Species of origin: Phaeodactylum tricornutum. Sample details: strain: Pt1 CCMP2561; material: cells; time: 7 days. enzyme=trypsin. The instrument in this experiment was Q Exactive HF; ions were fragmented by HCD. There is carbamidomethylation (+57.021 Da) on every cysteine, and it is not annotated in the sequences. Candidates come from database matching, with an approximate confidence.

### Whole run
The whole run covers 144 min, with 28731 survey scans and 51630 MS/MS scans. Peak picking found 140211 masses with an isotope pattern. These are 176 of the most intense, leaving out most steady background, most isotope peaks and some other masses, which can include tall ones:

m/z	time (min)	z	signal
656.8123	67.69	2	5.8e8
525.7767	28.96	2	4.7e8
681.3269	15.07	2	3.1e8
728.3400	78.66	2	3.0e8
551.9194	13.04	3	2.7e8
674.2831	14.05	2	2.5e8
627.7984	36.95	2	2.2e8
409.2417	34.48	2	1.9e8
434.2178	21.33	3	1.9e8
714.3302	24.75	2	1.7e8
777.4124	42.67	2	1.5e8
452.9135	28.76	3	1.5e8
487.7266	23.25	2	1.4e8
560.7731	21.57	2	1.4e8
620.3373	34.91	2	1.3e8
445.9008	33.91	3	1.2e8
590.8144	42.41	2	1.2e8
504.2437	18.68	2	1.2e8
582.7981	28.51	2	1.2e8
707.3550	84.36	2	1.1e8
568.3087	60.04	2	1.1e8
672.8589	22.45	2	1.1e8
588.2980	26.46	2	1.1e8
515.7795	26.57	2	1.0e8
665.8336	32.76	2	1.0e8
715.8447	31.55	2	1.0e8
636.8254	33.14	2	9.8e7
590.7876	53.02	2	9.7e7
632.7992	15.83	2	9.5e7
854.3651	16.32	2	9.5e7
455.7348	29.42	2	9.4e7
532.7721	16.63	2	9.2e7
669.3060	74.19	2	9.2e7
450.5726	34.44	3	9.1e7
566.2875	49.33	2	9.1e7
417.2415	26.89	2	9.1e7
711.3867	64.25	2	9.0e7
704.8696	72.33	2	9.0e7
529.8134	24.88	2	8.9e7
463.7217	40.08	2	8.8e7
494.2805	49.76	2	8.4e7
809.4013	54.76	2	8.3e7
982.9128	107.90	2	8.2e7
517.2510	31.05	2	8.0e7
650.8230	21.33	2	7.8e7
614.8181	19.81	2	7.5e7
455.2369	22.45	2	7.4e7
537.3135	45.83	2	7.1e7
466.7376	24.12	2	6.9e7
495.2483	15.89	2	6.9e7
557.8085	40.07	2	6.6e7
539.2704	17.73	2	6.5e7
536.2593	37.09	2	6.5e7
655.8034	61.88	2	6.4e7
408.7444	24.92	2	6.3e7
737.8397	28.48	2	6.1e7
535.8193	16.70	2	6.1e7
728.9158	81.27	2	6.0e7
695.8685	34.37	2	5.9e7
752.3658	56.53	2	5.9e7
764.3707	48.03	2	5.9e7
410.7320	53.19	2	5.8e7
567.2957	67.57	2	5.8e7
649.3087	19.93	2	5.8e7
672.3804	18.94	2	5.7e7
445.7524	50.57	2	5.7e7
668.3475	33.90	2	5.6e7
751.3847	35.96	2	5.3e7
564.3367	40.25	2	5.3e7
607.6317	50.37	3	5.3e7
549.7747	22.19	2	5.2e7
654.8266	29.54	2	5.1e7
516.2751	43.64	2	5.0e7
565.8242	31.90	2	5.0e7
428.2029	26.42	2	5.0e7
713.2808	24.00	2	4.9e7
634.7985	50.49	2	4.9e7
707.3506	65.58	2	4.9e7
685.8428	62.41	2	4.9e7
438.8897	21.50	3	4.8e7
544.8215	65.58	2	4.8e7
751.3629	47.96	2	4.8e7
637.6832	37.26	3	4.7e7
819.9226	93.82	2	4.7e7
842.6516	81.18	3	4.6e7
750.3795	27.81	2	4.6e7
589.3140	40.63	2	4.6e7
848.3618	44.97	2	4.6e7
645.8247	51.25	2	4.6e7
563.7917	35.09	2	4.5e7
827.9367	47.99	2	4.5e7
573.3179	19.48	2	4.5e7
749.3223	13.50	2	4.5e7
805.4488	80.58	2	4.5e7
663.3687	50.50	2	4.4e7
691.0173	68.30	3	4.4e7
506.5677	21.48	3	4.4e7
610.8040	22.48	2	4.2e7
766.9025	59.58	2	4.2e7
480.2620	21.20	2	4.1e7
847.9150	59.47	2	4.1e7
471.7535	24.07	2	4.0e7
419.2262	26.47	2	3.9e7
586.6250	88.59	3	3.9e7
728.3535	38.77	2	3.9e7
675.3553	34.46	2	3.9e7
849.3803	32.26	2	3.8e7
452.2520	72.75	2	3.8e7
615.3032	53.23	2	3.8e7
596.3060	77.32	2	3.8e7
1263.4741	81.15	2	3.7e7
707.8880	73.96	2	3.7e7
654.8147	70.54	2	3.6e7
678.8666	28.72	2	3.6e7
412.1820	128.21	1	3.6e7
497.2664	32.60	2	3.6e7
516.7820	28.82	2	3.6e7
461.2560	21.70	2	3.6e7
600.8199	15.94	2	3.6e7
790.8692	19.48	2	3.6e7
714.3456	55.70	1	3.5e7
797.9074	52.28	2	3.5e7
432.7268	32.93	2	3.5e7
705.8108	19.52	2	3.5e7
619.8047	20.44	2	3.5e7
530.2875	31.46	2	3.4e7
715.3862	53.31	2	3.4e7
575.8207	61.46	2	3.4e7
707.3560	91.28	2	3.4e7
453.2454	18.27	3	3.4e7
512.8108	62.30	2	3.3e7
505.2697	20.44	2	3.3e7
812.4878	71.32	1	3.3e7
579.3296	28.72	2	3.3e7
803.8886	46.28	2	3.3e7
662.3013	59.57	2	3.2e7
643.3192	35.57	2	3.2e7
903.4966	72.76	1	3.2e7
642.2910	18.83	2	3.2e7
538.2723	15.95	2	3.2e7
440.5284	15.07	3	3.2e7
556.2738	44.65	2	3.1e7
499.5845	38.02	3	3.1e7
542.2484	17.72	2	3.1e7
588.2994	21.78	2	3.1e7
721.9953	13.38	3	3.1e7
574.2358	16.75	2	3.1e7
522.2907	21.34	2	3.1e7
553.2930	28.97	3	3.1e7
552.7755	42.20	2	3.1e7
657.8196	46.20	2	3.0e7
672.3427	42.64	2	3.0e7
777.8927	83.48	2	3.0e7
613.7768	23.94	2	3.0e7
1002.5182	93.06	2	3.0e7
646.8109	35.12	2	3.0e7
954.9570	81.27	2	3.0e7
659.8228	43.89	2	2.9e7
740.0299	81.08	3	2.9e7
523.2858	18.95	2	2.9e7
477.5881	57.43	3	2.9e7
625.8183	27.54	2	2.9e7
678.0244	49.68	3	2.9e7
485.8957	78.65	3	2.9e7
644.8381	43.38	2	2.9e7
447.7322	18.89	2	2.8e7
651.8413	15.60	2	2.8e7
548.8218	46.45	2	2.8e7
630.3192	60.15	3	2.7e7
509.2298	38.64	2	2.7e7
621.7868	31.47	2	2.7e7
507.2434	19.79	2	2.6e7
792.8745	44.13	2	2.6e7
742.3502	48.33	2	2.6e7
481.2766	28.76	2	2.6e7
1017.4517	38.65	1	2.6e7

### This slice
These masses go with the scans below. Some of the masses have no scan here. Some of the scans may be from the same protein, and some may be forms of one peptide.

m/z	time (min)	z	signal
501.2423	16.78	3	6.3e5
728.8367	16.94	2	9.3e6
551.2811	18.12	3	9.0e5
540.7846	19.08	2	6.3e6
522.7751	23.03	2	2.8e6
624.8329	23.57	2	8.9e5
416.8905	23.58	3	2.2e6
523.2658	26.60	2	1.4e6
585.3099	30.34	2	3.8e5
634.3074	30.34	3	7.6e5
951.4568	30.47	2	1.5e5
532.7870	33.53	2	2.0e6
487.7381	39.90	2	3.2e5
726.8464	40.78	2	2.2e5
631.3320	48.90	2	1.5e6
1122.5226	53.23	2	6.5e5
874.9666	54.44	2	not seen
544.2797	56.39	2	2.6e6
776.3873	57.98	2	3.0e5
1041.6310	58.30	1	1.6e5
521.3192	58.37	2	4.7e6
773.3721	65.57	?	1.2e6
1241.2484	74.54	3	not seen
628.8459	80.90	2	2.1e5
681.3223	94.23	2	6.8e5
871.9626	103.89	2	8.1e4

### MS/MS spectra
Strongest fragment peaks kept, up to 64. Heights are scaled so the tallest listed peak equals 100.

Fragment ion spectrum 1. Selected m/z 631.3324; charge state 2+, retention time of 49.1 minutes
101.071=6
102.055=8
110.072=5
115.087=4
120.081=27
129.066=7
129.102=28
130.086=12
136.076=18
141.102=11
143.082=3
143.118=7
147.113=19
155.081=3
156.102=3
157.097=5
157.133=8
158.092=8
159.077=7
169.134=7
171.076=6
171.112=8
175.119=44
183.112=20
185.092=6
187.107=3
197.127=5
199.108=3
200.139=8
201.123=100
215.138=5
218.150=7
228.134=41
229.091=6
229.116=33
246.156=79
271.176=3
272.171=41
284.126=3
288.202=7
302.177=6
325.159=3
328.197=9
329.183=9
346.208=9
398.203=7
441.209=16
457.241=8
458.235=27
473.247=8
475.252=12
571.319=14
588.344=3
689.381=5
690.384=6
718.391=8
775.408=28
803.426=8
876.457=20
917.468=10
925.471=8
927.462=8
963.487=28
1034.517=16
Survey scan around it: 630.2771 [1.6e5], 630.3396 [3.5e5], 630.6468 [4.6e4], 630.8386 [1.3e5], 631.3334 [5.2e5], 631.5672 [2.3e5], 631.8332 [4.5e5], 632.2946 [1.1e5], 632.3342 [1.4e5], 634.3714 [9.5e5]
Rank 1: AGVASTGFLPDAR (confidence 99%)
Protein: Proteasome subunit alpha type (PHATRDRAFT_5685, B7GCR3)
Fragment assignments:
101.071: a2
120.081: imm. F
129.066: b2
129.102: int. GV-CO
143.118: int. VA-CO
157.097: int. GV
158.092: y1-NH3
159.077: int. AS
171.112: int. VA
175.119: y1
200.139: a3
228.134: b3
246.156: y2
284.126: int. PDA
441.209: y4-NH3
458.235: y4
473.247: y9-H2O^2
571.319: y5
718.391: y6
775.408: y7
876.457: y8
963.487: y9
1034.517: y10

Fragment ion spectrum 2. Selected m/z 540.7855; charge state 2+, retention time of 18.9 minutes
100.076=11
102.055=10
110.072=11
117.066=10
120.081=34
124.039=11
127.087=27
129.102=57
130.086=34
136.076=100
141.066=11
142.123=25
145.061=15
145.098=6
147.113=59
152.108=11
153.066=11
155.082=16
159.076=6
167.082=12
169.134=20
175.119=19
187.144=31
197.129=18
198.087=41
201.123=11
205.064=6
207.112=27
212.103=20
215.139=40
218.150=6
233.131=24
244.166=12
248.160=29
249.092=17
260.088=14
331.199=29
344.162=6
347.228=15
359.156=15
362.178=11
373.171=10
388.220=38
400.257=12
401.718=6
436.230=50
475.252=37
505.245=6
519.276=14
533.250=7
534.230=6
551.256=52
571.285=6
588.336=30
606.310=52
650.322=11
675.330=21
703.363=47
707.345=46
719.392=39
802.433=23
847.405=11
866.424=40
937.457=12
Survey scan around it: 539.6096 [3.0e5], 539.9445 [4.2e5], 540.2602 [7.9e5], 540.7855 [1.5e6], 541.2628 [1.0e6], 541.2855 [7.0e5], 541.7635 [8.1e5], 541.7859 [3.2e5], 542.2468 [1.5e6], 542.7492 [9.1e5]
Rank 1: LTM(ox)ISGDVTK (confidence 99%)
Protein: NAD(P)-binding domain-containing protein (PHATRDRAFT_42659, B7FP35)
Fragment assignments:
129.102: y1-H2O
130.086: y1-NH3
147.113: y1
187.144: a2
197.129: b2-H2O
215.139: b2
248.160: y2
260.088: int. SGD
344.162: b3-H2O
347.228: y3
359.156: int. SGDV
362.178: b3
373.171: int. ISGD
519.276: y5
606.310: y6
719.392: y7
802.433: y8-CH4SO
866.424: y8
Likely also present: GSAYDLSGPSK (2+, m/z 541.26): b2 145.061, y3 331.199, y4 388.220, y5 475.252, y6 588.336, y7 703.363, y9 937.457

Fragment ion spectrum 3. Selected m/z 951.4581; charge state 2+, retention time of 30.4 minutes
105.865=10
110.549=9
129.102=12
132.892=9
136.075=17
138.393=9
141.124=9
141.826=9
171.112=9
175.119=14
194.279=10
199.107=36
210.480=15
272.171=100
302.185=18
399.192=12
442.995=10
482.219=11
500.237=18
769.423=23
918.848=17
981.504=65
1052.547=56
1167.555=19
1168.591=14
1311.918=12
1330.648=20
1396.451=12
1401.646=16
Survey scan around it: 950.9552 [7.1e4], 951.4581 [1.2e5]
Rank 1: TPTEAAYDAPDSHISVAR picked at isotope +1 (confidence 90%)
Protein: Cystathionine beta-synthase (Cbs, B7G0B1)
Fragment assignments:
136.075: imm. Y
171.112: a2
175.119: y1
199.107: b2
482.219: b5-H2O
500.237: b5
769.423: y7
981.504: y9
1052.547: y10
1167.555: y11
1330.648: y12

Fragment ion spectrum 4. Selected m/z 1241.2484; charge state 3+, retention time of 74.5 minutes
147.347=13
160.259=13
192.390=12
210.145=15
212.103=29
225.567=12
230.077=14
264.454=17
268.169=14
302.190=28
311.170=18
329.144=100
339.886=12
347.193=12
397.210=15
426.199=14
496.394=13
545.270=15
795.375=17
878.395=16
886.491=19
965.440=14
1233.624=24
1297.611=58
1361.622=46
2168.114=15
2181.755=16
Rank 1: no reliable match

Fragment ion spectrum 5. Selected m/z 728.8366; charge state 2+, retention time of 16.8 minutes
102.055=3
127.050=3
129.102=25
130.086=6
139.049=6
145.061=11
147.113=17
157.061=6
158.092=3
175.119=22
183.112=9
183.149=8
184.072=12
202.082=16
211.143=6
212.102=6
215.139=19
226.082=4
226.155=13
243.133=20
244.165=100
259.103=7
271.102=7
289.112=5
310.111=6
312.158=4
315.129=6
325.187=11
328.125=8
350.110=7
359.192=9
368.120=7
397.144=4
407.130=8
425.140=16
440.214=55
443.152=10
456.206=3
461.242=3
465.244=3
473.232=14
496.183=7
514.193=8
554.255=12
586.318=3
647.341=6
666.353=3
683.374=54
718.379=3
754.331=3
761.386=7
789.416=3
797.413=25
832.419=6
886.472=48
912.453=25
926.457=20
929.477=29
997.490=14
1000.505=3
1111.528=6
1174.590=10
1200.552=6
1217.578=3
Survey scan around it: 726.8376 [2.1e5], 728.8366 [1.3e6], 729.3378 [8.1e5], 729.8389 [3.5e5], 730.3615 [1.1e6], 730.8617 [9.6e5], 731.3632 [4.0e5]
Rank 1: GSGGSNAENPLNDPK (confidence 99%)
Protein: NAD(P)-binding domain-containing protein (PHATRDRAFT_42659, B7FP35)
Fragment assignments:
102.055: imm. E
127.050: b2-H2O
129.102: y1-H2O
130.086: y1-NH3
145.061: b2
147.113: y1
183.149: int. PL-CO
184.072: b3-H2O
202.082: b3
211.143: int. PL
212.102: int. NP
226.155: y2-H2O
244.165: y2
259.103: b4
289.112: int. SGGS
315.129: int. NAE
325.187: int. NPL
328.125: b5-H2O
359.192: y3
440.214: int. PLND
443.152: b6-NH3
456.206: y4-NH3
473.232: y4
514.193: b7-NH3
586.318: y5
683.374: y6
797.413: y7
926.457: y8
997.490: y9
1111.528: y10

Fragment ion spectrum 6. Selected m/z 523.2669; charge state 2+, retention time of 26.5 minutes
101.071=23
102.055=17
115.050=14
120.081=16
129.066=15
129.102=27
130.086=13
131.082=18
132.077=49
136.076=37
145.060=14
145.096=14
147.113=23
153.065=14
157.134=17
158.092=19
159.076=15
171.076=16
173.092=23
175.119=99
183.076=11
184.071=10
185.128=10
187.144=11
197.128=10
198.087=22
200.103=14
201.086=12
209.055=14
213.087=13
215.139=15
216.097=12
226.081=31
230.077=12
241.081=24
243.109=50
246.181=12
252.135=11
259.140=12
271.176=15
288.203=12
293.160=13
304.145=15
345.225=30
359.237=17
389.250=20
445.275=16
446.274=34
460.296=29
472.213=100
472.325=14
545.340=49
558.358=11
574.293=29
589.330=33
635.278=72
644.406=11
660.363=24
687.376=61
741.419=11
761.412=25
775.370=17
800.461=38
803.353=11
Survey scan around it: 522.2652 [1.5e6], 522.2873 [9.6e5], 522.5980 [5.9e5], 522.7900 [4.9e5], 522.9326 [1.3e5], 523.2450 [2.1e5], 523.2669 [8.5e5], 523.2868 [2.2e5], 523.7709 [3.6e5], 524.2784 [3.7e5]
Rank 1: N(deam)GDNVVGLTR (confidence 95%)
Protein: NAD(P)-binding domain-containing protein (PHATRDRAFT_42659, B7FP35)
Fragment assignments:
145.060: a2
158.092: y1-NH3
175.119: y1
259.140: y2-NH3
389.250: y3
446.274: y4
545.340: y5
644.406: y6
741.419: y7-NH3

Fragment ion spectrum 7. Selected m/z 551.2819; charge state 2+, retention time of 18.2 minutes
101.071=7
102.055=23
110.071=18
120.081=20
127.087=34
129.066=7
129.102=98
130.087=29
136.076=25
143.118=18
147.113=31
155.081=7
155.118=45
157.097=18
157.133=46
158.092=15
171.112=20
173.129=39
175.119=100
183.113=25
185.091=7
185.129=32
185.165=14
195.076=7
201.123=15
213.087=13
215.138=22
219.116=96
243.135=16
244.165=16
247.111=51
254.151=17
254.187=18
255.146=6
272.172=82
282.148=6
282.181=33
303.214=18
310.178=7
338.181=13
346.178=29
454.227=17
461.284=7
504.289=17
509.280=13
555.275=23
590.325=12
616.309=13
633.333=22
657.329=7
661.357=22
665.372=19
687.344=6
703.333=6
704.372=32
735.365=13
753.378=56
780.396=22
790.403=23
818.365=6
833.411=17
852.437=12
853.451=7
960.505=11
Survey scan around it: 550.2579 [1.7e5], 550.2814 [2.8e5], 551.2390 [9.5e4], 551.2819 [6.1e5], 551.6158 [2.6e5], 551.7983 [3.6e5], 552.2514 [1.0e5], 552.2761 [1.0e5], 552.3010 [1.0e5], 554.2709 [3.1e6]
Rank 1: M(ox)VVPTTGSYK picked at isotope +3 (confidence 99%)
Protein: Proteasome subunit alpha type (PHATRDRAFT_5685, B7GCR3)
Fragment assignments:
129.102: y1-H2O
130.087: y1-NH3
136.076: imm. Y
147.113: y1
183.113: b2-CH4SO
219.116: a2
247.111: b2
282.181: b3-CH4SO
310.178: y2
346.178: b3
454.227: y4
555.275: y5
735.365: y7-H2O
753.378: y7
852.437: y8

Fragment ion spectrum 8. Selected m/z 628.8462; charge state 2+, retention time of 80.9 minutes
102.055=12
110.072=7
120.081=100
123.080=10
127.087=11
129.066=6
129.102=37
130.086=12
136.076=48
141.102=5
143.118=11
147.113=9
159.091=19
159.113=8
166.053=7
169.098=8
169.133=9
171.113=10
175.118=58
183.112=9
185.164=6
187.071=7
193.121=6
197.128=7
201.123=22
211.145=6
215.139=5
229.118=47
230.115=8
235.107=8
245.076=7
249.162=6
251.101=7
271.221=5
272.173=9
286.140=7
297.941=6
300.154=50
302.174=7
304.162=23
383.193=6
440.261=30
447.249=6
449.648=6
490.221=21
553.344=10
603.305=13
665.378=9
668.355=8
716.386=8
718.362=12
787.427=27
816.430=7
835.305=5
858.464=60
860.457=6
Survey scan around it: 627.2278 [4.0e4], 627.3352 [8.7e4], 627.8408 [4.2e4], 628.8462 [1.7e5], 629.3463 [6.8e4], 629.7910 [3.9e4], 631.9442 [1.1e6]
Rank 1: LDAVAAILGEER (confidence 99%)
Protein: Phosphatase PP2A regulatory subunit A/Splicing factor 3B subunit 1-like HEAT repeat domain-containing protein (PHATRDRAFT_30334, B7GAI2)
Fragment assignments:
102.055: imm. E
175.118: y1
201.123: a2
229.118: b2
286.140: int. DAV
300.154: b3
304.162: y2
490.221: y4
603.305: y5
716.386: y6
787.427: y7
858.464: y8

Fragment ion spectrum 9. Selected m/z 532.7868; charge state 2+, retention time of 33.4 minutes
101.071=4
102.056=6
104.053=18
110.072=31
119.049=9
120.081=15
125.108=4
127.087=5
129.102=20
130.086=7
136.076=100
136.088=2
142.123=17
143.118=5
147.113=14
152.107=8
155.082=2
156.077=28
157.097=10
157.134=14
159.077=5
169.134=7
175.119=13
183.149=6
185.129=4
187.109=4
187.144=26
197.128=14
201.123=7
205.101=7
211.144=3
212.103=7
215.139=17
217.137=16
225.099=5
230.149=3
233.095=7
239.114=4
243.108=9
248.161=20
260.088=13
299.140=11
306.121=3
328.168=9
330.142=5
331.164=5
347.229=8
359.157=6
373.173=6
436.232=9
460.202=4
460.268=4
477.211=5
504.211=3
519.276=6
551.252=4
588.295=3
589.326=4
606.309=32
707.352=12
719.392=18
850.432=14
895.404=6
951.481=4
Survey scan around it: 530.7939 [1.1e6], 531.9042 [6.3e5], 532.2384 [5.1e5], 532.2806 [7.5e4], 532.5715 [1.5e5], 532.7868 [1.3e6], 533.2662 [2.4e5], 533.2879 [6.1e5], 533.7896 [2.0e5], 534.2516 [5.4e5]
Relative to scan 2, the neutral mass is about 16.00 Da lighter. The peaks in common include scan 2's b2, y1, y2, y3, y5, y6 and y7. Moved by the same mass: scan 2's y8 to 850.432.
Rank 1: LTMISGDVTK (confidence 99%)
Protein: NAD(P)-binding domain-containing protein (PHATRDRAFT_42659, B7FP35)
Fragment assignments:
104.053: imm. M
129.102: y1-H2O
130.086: y1-NH3
147.113: y1
187.144: a2
197.128: b2-H2O
215.139: b2
230.149: y2-H2O
248.161: y2
260.088: int. SGD
328.168: b3-H2O
347.229: y3
359.157: int. SGDV
373.173: int. ISGD
519.276: y5
588.295: y6-H2O
606.309: y6
719.392: y7
850.432: y8
951.481: y9

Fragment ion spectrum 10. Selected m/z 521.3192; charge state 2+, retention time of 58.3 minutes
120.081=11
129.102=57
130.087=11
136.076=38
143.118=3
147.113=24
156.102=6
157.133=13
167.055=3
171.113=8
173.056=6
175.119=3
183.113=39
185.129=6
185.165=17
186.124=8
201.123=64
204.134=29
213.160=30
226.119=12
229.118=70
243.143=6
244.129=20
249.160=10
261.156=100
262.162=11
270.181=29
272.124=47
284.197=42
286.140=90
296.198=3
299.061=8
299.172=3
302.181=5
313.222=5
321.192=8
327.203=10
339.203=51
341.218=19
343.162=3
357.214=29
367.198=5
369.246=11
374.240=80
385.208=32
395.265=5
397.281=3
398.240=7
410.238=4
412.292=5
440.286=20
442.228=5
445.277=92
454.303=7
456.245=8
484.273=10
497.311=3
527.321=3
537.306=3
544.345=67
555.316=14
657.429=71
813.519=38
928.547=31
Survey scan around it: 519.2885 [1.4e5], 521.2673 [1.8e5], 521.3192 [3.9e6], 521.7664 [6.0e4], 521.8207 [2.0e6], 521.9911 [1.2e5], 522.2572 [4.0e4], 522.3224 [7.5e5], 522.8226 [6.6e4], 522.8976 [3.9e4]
Rank 1: IDGVIVALGGK (confidence 99%)
Protein: NAD(P)-binding domain-containing protein (PHATRDRAFT_42659, B7FP35)
Fragment assignments:
129.102: y1-H2O
130.087: y1-NH3
143.118: int. VA-CO
147.113: y1
157.133: int. AL-CO
171.113: int. VA
173.056: int. DG
185.129: int. AL
185.165: int. VI-CO
186.124: y2-H2O
201.123: a2
204.134: y2
213.160: int. VI
229.118: b2
243.143: y3-H2O
244.129: y3-NH3
261.156: y3
270.181: int. GVI
272.124: int. DGV
284.197: int. IVA
286.140: b3
299.172: int. ALGG
341.218: int. VALG
357.214: y4-NH3
367.198: b4-H2O
374.240: y4
385.208: b4
397.281: int. IVAL
445.277: y5
527.321: y6-NH3
544.345: y6
657.429: y7
813.519: y9
928.547: y10

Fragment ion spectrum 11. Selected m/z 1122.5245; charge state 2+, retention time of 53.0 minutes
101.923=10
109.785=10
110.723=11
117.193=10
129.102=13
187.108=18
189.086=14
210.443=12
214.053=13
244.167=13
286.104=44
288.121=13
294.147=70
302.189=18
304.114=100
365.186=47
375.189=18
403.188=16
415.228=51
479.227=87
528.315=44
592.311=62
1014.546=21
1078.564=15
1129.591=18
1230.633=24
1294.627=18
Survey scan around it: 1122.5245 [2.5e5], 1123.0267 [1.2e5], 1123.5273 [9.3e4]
Rank 1: TSDVGETM(ox)LTDGTTNIINAM(ox)K (confidence 90%)
Protein: NAD(P)-binding domain-containing protein (PHATRDRAFT_42659, B7FP35)
Fragment assignments:
129.102: y1-H2O
189.086: b2
286.104: b3-H2O
288.121: int. GET
294.147: y2
304.114: b3
365.186: y3
375.189: a4
403.188: b4
415.228: y4-CH4SO
479.227: y4
528.315: y5-CH4SO
592.311: y5
1078.564: y10
1129.591: y11-CH4SO
1230.633: y12-CH4SO
1294.627: y12

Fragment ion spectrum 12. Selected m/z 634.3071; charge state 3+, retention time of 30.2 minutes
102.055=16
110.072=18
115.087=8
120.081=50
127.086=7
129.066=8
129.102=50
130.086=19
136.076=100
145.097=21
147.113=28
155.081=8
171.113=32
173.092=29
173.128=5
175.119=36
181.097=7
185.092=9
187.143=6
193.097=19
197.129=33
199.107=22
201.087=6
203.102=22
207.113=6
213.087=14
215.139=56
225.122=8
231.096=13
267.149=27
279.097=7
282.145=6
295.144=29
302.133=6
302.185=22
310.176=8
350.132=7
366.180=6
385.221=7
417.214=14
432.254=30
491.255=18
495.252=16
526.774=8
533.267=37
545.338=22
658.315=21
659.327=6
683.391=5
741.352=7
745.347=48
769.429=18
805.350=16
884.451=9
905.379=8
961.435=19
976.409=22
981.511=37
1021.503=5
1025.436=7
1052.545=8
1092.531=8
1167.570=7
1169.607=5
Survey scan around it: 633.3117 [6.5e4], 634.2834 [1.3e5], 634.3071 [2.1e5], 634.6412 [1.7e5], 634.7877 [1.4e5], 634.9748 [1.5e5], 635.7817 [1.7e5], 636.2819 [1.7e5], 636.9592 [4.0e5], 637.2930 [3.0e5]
Rank 1: TPTEAAYDAPDSHISVAR (confidence 99%)
Protein: Cystathionine beta-synthase (Cbs, B7G0B1)
Fragment assignments:
102.055: imm. E
110.072: imm. H
136.076: imm. Y
171.113: a2
175.119: y1
181.097: b2-H2O
199.107: b2
282.145: b3-H2O
302.133: int. TEA
350.132: int. AYD
385.221: y7^2
432.254: y4
491.255: y9^2
526.774: y10^2
545.338: y5
769.429: y7
884.451: y8
981.511: y9
1052.545: y10
1167.570: y11
Likely also present: EIGYM(ox)YGQYK (2+, m/z 634.28): y1 147.113, y2 310.176, y4 495.252, y5 658.315, y6 805.350, y8 1025.436

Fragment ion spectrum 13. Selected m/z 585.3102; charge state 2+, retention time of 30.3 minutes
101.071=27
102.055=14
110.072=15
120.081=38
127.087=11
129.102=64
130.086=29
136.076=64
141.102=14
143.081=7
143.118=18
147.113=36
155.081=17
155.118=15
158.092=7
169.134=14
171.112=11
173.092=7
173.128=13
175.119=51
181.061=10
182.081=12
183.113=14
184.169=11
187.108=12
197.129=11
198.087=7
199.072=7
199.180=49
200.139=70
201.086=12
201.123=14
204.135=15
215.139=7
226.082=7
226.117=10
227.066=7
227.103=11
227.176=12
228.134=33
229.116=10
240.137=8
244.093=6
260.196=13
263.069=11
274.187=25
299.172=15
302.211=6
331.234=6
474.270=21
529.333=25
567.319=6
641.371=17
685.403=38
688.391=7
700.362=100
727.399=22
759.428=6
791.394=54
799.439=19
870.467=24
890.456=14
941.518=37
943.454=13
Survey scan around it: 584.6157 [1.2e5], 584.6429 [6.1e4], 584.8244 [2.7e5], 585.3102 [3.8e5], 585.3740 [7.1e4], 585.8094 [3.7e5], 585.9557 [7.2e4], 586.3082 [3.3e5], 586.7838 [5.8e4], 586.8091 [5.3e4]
Rank 1: LLQDPEAEVR (confidence 99%)
Protein: Phosphatase PP2A regulatory subunit A/Splicing factor 3B subunit 1-like HEAT repeat domain-containing protein (PHATRDRAFT_30334, B7GAI2)
Fragment assignments:
101.071: imm. Q
102.055: imm. E
158.092: y1-NH3
175.119: y1
199.180: a2
227.176: b2
274.187: y2
474.270: y4
567.319: b5
700.362: y6
943.454: y8

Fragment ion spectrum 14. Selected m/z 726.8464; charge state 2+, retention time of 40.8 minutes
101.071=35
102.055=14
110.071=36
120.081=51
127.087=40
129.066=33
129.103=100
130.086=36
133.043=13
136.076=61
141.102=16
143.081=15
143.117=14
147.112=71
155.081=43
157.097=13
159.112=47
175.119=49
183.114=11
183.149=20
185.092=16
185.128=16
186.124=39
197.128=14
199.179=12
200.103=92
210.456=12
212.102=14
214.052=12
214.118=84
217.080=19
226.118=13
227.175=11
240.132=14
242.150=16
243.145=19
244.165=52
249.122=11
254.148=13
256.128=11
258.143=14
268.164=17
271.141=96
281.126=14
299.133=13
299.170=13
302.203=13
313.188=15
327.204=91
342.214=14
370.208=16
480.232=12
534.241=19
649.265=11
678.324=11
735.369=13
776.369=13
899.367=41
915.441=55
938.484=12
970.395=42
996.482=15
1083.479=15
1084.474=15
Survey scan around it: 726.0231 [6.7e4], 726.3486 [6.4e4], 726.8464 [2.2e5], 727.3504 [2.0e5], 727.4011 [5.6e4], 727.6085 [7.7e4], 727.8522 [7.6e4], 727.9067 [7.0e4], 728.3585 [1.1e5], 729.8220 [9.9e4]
Rank 1: GAAAVLASYDEEEK (confidence 99%)
Protein: Proteasome subunit alpha type (PHATRDRAFT_5685, B7GCR3)
Fragment assignments:
101.071: a2
102.055: imm. E
129.066: b2
129.103: y1-H2O
130.086: y1-NH3
136.076: imm. Y
147.112: y1
200.103: b3
214.118: int. AAA
242.150: int. AAV
243.145: a4
258.143: y2-H2O
271.141: b4
313.188: int. AAAV
342.214: a5
370.208: b5
534.241: y4
649.265: y5
899.367: y7
970.395: y8
1083.479: y9
1084.474: y9 isotope

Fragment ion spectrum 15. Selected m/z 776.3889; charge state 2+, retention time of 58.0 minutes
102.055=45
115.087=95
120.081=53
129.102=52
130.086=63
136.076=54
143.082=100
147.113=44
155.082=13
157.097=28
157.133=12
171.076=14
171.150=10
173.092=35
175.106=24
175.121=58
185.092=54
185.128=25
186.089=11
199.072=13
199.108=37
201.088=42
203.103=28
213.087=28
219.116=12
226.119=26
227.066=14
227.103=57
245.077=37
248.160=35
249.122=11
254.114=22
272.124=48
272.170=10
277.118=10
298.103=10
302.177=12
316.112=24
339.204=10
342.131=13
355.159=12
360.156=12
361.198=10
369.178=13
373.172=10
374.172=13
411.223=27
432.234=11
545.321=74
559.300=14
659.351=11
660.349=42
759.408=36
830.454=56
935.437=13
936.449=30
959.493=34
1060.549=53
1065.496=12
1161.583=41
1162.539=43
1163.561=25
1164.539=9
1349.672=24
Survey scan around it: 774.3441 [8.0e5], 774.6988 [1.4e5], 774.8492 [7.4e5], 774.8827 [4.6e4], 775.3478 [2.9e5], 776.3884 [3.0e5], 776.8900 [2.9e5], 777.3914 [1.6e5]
Rank 1: TTSTTTEAVDLAWR (confidence 99%)
Protein: Proteasome activator PA28 C-terminal domain-containing protein (PTTT1_LOCUS15450, A0A8J9X5A7)
Fragment assignments:
102.055: imm. E
175.106: a2
175.121: y1
185.092: b2-H2O
203.103: b2
272.124: b3-H2O
361.198: y2
373.172: b4-H2O
432.234: y3
545.321: y4
660.349: y5
759.408: y6
830.454: y7
959.493: y8
1060.549: y9
1161.583: y10
1349.672: y12

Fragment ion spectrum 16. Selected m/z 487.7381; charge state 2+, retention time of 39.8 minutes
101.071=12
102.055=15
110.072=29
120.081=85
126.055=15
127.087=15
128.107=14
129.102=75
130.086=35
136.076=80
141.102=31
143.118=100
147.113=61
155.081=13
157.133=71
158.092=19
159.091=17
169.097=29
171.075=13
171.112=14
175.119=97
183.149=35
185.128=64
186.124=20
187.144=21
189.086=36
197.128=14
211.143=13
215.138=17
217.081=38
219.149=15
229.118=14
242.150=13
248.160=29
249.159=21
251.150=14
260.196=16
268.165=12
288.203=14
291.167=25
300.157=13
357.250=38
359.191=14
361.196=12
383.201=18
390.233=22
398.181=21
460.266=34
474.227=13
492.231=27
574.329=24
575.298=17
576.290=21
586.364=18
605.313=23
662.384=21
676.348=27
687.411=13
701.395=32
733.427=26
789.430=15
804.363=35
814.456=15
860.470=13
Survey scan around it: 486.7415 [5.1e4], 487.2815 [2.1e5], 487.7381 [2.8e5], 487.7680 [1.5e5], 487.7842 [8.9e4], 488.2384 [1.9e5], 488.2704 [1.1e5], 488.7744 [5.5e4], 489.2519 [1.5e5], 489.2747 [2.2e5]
Rank 1: GLNDDWVR (confidence 95%)
Protein: Cystathionine beta-synthase (Cbs, B7G0B1)
Fragment assignments:
143.118: a2
158.092: y1-NH3
159.091: imm. W
171.112: b2
175.119: y1
460.266: y3
575.298: y4
804.363: y6
Likely also present: LALAIDETK (2+, m/z 487.28): y1 147.113, b2 185.128, y2 248.160, y4 492.231, y5 605.313, y6 676.348, y7 789.430, y8 860.470

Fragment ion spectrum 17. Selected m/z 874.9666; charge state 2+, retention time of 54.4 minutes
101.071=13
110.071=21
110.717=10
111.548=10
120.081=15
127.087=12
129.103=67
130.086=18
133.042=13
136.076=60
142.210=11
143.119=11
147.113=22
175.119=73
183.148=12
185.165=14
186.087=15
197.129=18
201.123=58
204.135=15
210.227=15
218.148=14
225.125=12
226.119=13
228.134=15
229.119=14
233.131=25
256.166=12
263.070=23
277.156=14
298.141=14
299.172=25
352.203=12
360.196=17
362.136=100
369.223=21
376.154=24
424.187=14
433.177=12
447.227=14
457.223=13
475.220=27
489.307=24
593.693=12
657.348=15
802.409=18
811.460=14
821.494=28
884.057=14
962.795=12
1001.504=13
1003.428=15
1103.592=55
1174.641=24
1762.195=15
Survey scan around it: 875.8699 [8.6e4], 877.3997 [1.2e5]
Rank 1: VDM(ox)LVAGAGTGGTLTGIAK picked at isotope +1 (confidence 90%)
Protein: Cystathionine beta-synthase (Cbs, B7G0B1)
Fragment assignments:
129.103: y1-H2O
130.086: y1-NH3
147.113: y1
186.087: int. GAG
201.123: y2-NH3
218.148: y2
228.134: int. VAG
299.172: int. VAGA
360.196: int. M(ox)LV
362.136: b3
376.154: int. DM(ox)L
447.227: a4
475.220: b4
489.307: y5
1103.592: y13
1174.641: y14

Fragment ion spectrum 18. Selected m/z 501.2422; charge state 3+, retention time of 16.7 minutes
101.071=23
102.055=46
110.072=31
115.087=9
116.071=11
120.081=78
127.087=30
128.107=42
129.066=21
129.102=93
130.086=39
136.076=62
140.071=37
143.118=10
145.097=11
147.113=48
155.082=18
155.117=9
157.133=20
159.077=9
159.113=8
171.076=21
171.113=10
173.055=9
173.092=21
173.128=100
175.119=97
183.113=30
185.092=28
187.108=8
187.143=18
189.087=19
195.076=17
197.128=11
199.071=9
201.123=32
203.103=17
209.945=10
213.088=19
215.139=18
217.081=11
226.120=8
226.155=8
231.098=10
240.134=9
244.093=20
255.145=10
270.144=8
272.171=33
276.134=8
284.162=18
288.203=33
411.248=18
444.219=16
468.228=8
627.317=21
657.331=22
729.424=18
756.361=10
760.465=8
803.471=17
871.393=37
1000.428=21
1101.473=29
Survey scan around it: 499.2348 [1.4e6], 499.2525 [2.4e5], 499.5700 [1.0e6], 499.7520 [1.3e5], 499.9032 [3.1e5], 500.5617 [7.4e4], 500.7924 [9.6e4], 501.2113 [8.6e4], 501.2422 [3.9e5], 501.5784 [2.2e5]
Rank 1: VTSLTEDESEHVR (confidence 99%)
Protein: Phosphatase PP2A regulatory subunit A/Splicing factor 3B subunit 1-like HEAT repeat domain-containing protein (PHATRDRAFT_30334, B7GAI2)
Fragment assignments:
102.055: imm. E
110.072: imm. H
173.128: a2
175.119: y1
183.113: b2-H2O
201.123: b2
270.144: b3-H2O
411.248: y3
627.317: y5
756.361: y6
871.393: y7
1000.428: y8
1101.473: y9

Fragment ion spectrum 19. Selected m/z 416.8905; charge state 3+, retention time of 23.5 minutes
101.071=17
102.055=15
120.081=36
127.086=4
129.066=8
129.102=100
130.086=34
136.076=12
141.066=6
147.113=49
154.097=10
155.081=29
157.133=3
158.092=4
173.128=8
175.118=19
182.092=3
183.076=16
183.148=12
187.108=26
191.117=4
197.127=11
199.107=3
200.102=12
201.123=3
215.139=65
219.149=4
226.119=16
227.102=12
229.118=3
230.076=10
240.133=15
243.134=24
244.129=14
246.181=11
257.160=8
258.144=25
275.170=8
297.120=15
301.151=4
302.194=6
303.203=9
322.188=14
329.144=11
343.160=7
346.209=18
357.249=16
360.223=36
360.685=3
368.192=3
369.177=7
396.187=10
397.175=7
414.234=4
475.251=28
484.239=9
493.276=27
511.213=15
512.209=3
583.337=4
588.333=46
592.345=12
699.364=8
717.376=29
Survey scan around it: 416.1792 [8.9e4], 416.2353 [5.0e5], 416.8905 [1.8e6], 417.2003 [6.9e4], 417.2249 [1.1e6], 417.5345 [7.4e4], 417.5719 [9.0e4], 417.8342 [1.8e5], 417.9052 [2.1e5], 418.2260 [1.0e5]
Rank 1: QADVDKVFAQK (confidence 99%)
Protein: NAD(P)-binding domain-containing protein (PHATRDRAFT_42659, B7FP35)
Fragment assignments:
101.071: a1
120.081: imm. F
129.102: y1-H2O
130.086: y1-NH3
147.113: y1
182.092: b2-H2O
183.076: b2-NH3
200.102: b2
257.160: y2-H2O
258.144: y2-NH3
275.170: y2
297.120: b3-H2O
346.209: y3
396.187: b4-H2O
397.175: b4-NH3
493.276: y4
511.213: b5-H2O
592.345: y5

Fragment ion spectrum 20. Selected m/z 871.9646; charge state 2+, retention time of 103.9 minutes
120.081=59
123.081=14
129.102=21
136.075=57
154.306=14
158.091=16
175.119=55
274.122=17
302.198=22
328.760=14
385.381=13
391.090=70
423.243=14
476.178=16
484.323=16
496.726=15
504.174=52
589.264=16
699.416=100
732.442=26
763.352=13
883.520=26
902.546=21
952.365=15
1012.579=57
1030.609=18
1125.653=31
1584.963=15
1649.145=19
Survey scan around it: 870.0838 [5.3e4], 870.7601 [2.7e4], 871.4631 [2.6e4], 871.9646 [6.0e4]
Rank 1: ICDDILEAIGGTPLVR picked at isotope +1 (confidence 99%)
Protein: Cystathionine beta-synthase (Cbs, B7G0B1)
Fragment assignments:
158.091: y1-NH3
175.119: y1
274.122: b2
391.090: int. CDD
476.178: a4
484.323: y4
504.174: b4
699.416: y7
1012.579: y10
1125.653: y11

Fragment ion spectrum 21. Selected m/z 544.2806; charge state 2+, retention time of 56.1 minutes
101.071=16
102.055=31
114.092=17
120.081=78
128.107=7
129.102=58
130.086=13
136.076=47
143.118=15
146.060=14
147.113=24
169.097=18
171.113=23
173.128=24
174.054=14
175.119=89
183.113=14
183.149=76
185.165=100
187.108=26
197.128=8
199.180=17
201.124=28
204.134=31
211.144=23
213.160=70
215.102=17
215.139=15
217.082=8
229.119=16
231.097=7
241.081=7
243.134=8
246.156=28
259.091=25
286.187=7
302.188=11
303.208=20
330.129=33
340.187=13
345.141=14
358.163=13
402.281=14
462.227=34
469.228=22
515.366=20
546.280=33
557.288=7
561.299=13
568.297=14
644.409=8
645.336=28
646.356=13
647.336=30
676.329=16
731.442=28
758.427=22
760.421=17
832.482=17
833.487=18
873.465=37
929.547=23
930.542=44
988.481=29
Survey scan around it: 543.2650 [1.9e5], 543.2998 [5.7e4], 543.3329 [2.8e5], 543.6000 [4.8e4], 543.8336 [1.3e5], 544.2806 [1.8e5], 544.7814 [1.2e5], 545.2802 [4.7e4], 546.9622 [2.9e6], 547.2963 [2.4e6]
Rank 1: VDDLVNWAR (confidence 99%)
Protein: NADH:ubiquinone oxidoreductase-like 20kDa subunit domain-containing protein (PTTT1_LOCUS39889, A0A8J9X5B7)
Fragment assignments:
175.119: y1
187.108: a2
215.102: b2
246.156: y2
330.129: b3
546.280: y4
645.336: y5
758.427: y6
873.465: y7
988.481: y8

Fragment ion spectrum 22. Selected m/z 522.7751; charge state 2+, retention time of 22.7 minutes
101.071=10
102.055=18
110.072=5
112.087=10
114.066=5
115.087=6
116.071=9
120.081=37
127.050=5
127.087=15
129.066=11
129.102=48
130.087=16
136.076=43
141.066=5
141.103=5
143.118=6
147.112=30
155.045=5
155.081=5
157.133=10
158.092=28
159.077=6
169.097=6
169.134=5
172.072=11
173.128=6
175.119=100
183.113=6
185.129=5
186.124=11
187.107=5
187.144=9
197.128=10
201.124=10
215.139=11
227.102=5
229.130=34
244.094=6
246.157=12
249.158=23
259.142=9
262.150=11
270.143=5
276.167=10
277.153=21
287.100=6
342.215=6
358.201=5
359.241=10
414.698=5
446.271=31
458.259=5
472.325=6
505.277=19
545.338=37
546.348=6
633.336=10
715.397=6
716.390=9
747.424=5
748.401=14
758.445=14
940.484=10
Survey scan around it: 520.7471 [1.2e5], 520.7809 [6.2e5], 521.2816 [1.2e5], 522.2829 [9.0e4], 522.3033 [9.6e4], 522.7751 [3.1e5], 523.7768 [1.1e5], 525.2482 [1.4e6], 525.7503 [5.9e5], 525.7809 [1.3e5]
Compared with scan 6, this peptide measures about 0.98 Da lighter. Shared peaks include scan 6's y1, y4 and y5.
Rank 1: NGDNVVGLTR (confidence 99%)
Protein: NAD(P)-binding domain-containing protein (PHATRDRAFT_42659, B7FP35)
Fragment assignments:
112.087: imm. R-NH3
155.045: b2-NH3
158.092: y1-NH3
172.072: b2
175.119: y1
259.142: y2-NH3
276.167: y2
287.100: b3
446.271: y4
545.338: y5
758.445: y7

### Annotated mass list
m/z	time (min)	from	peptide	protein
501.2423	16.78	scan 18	VTSLTEDESEHVR	Phosphatase PP2A regulatory subunit A/Splicing factor 3B subunit 1-like HEAT repeat domain-containing protein (B7GAI2)
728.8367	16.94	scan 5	GSGGSNAENPLNDPK	NAD(P)-binding domain-containing protein (B7FP35)
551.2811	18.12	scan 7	M(ox)VVPTTGSYK picked at isotope +3	Proteasome subunit alpha type (B7GCR3)
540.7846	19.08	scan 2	LTM(ox)ISGDVTK	NAD(P)-binding domain-containing protein (B7FP35)
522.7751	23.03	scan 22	NGDNVVGLTR	NAD(P)-binding domain-containing protein (B7FP35)
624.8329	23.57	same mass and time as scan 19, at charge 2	QADVDKVFAQK	NAD(P)-binding domain-containing protein (B7FP35)
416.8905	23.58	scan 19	QADVDKVFAQK	NAD(P)-binding domain-containing protein (B7FP35)
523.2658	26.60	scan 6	N(deam)GDNVVGLTR	NAD(P)-binding domain-containing protein (B7FP35)
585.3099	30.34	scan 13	LLQDPEAEVR	Phosphatase PP2A regulatory subunit A/Splicing factor 3B subunit 1-like HEAT repeat domain-containing protein (B7GAI2)
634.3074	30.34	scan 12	TPTEAAYDAPDSHISVAR	Cbs
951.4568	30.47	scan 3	TPTEAAYDAPDSHISVAR picked at isotope +1	Cbs
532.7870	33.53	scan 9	LTMISGDVTK	NAD(P)-binding domain-containing protein (B7FP35)
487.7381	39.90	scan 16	GLNDDWVR	Cbs
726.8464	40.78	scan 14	GAAAVLASYDEEEK	Proteasome subunit alpha type (B7GCR3)
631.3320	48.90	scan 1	AGVASTGFLPDAR	Proteasome subunit alpha type (B7GCR3)
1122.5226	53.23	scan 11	TSDVGETM(ox)LTDGTTNIINAM(ox)K	NAD(P)-binding domain-containing protein (B7FP35)
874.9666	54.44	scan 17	VDM(ox)LVAGAGTGGTLTGIAK picked at isotope +1	Cbs
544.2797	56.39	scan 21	VDDLVNWAR	NADH:ubiquinone oxidoreductase-like 20kDa subunit domain-containing protein (A0A8J9X5B7)
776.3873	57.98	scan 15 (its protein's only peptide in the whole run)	TTSTTTEAVDLAWR	Proteasome activator PA28 C-terminal domain-containing protein (A0A8J9X5A7) (rests on one peptide)
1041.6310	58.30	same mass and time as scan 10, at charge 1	IDGVIVALGGK	NAD(P)-binding domain-containing protein (B7FP35)
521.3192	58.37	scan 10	IDGVIVALGGK	NAD(P)-binding domain-containing protein (B7FP35)
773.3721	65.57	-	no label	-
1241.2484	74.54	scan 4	no label	-
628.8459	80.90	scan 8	LDAVAAILGEER	Phosphatase PP2A regulatory subunit A/Splicing factor 3B subunit 1-like HEAT repeat domain-containing protein (B7GAI2)
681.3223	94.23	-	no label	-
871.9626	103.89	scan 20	ICDDILEAIGGTPLVR picked at isotope +1	Cbs

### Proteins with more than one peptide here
- Scans 1, 7 and 14: 3 peptides of Proteasome subunit alpha type (PHATRDRAFT_5685, B7GCR3). These scans cover residues 59-68, 77-89 and 136-149 of its 258 residues.
- Scans 2, 5, 6, 9, 10, 11, 19 and 22: 6 peptides of NAD(P)-binding domain-containing protein (PHATRDRAFT_42659, B7FP35). These scans cover residues 65-74 and 84-151 of its 282 residues.
- Scans 3, 12, 16, 17 and 20: 4 peptides of Cystathionine beta-synthase (Cbs, B7G0B1). These scans cover residues 4-19, 117-134, 174-192 and 312-319 of its 469 residues.
- Scans 8, 13 and 18: 3 peptides of Phosphatase PP2A regulatory subunit A/Splicing factor 3B subunit 1-like HEAT repeat domain-containing protein (PHATRDRAFT_30334, B7GAI2). These scans cover residues 61-72, 337-346 and 377-389 of its 645 residues.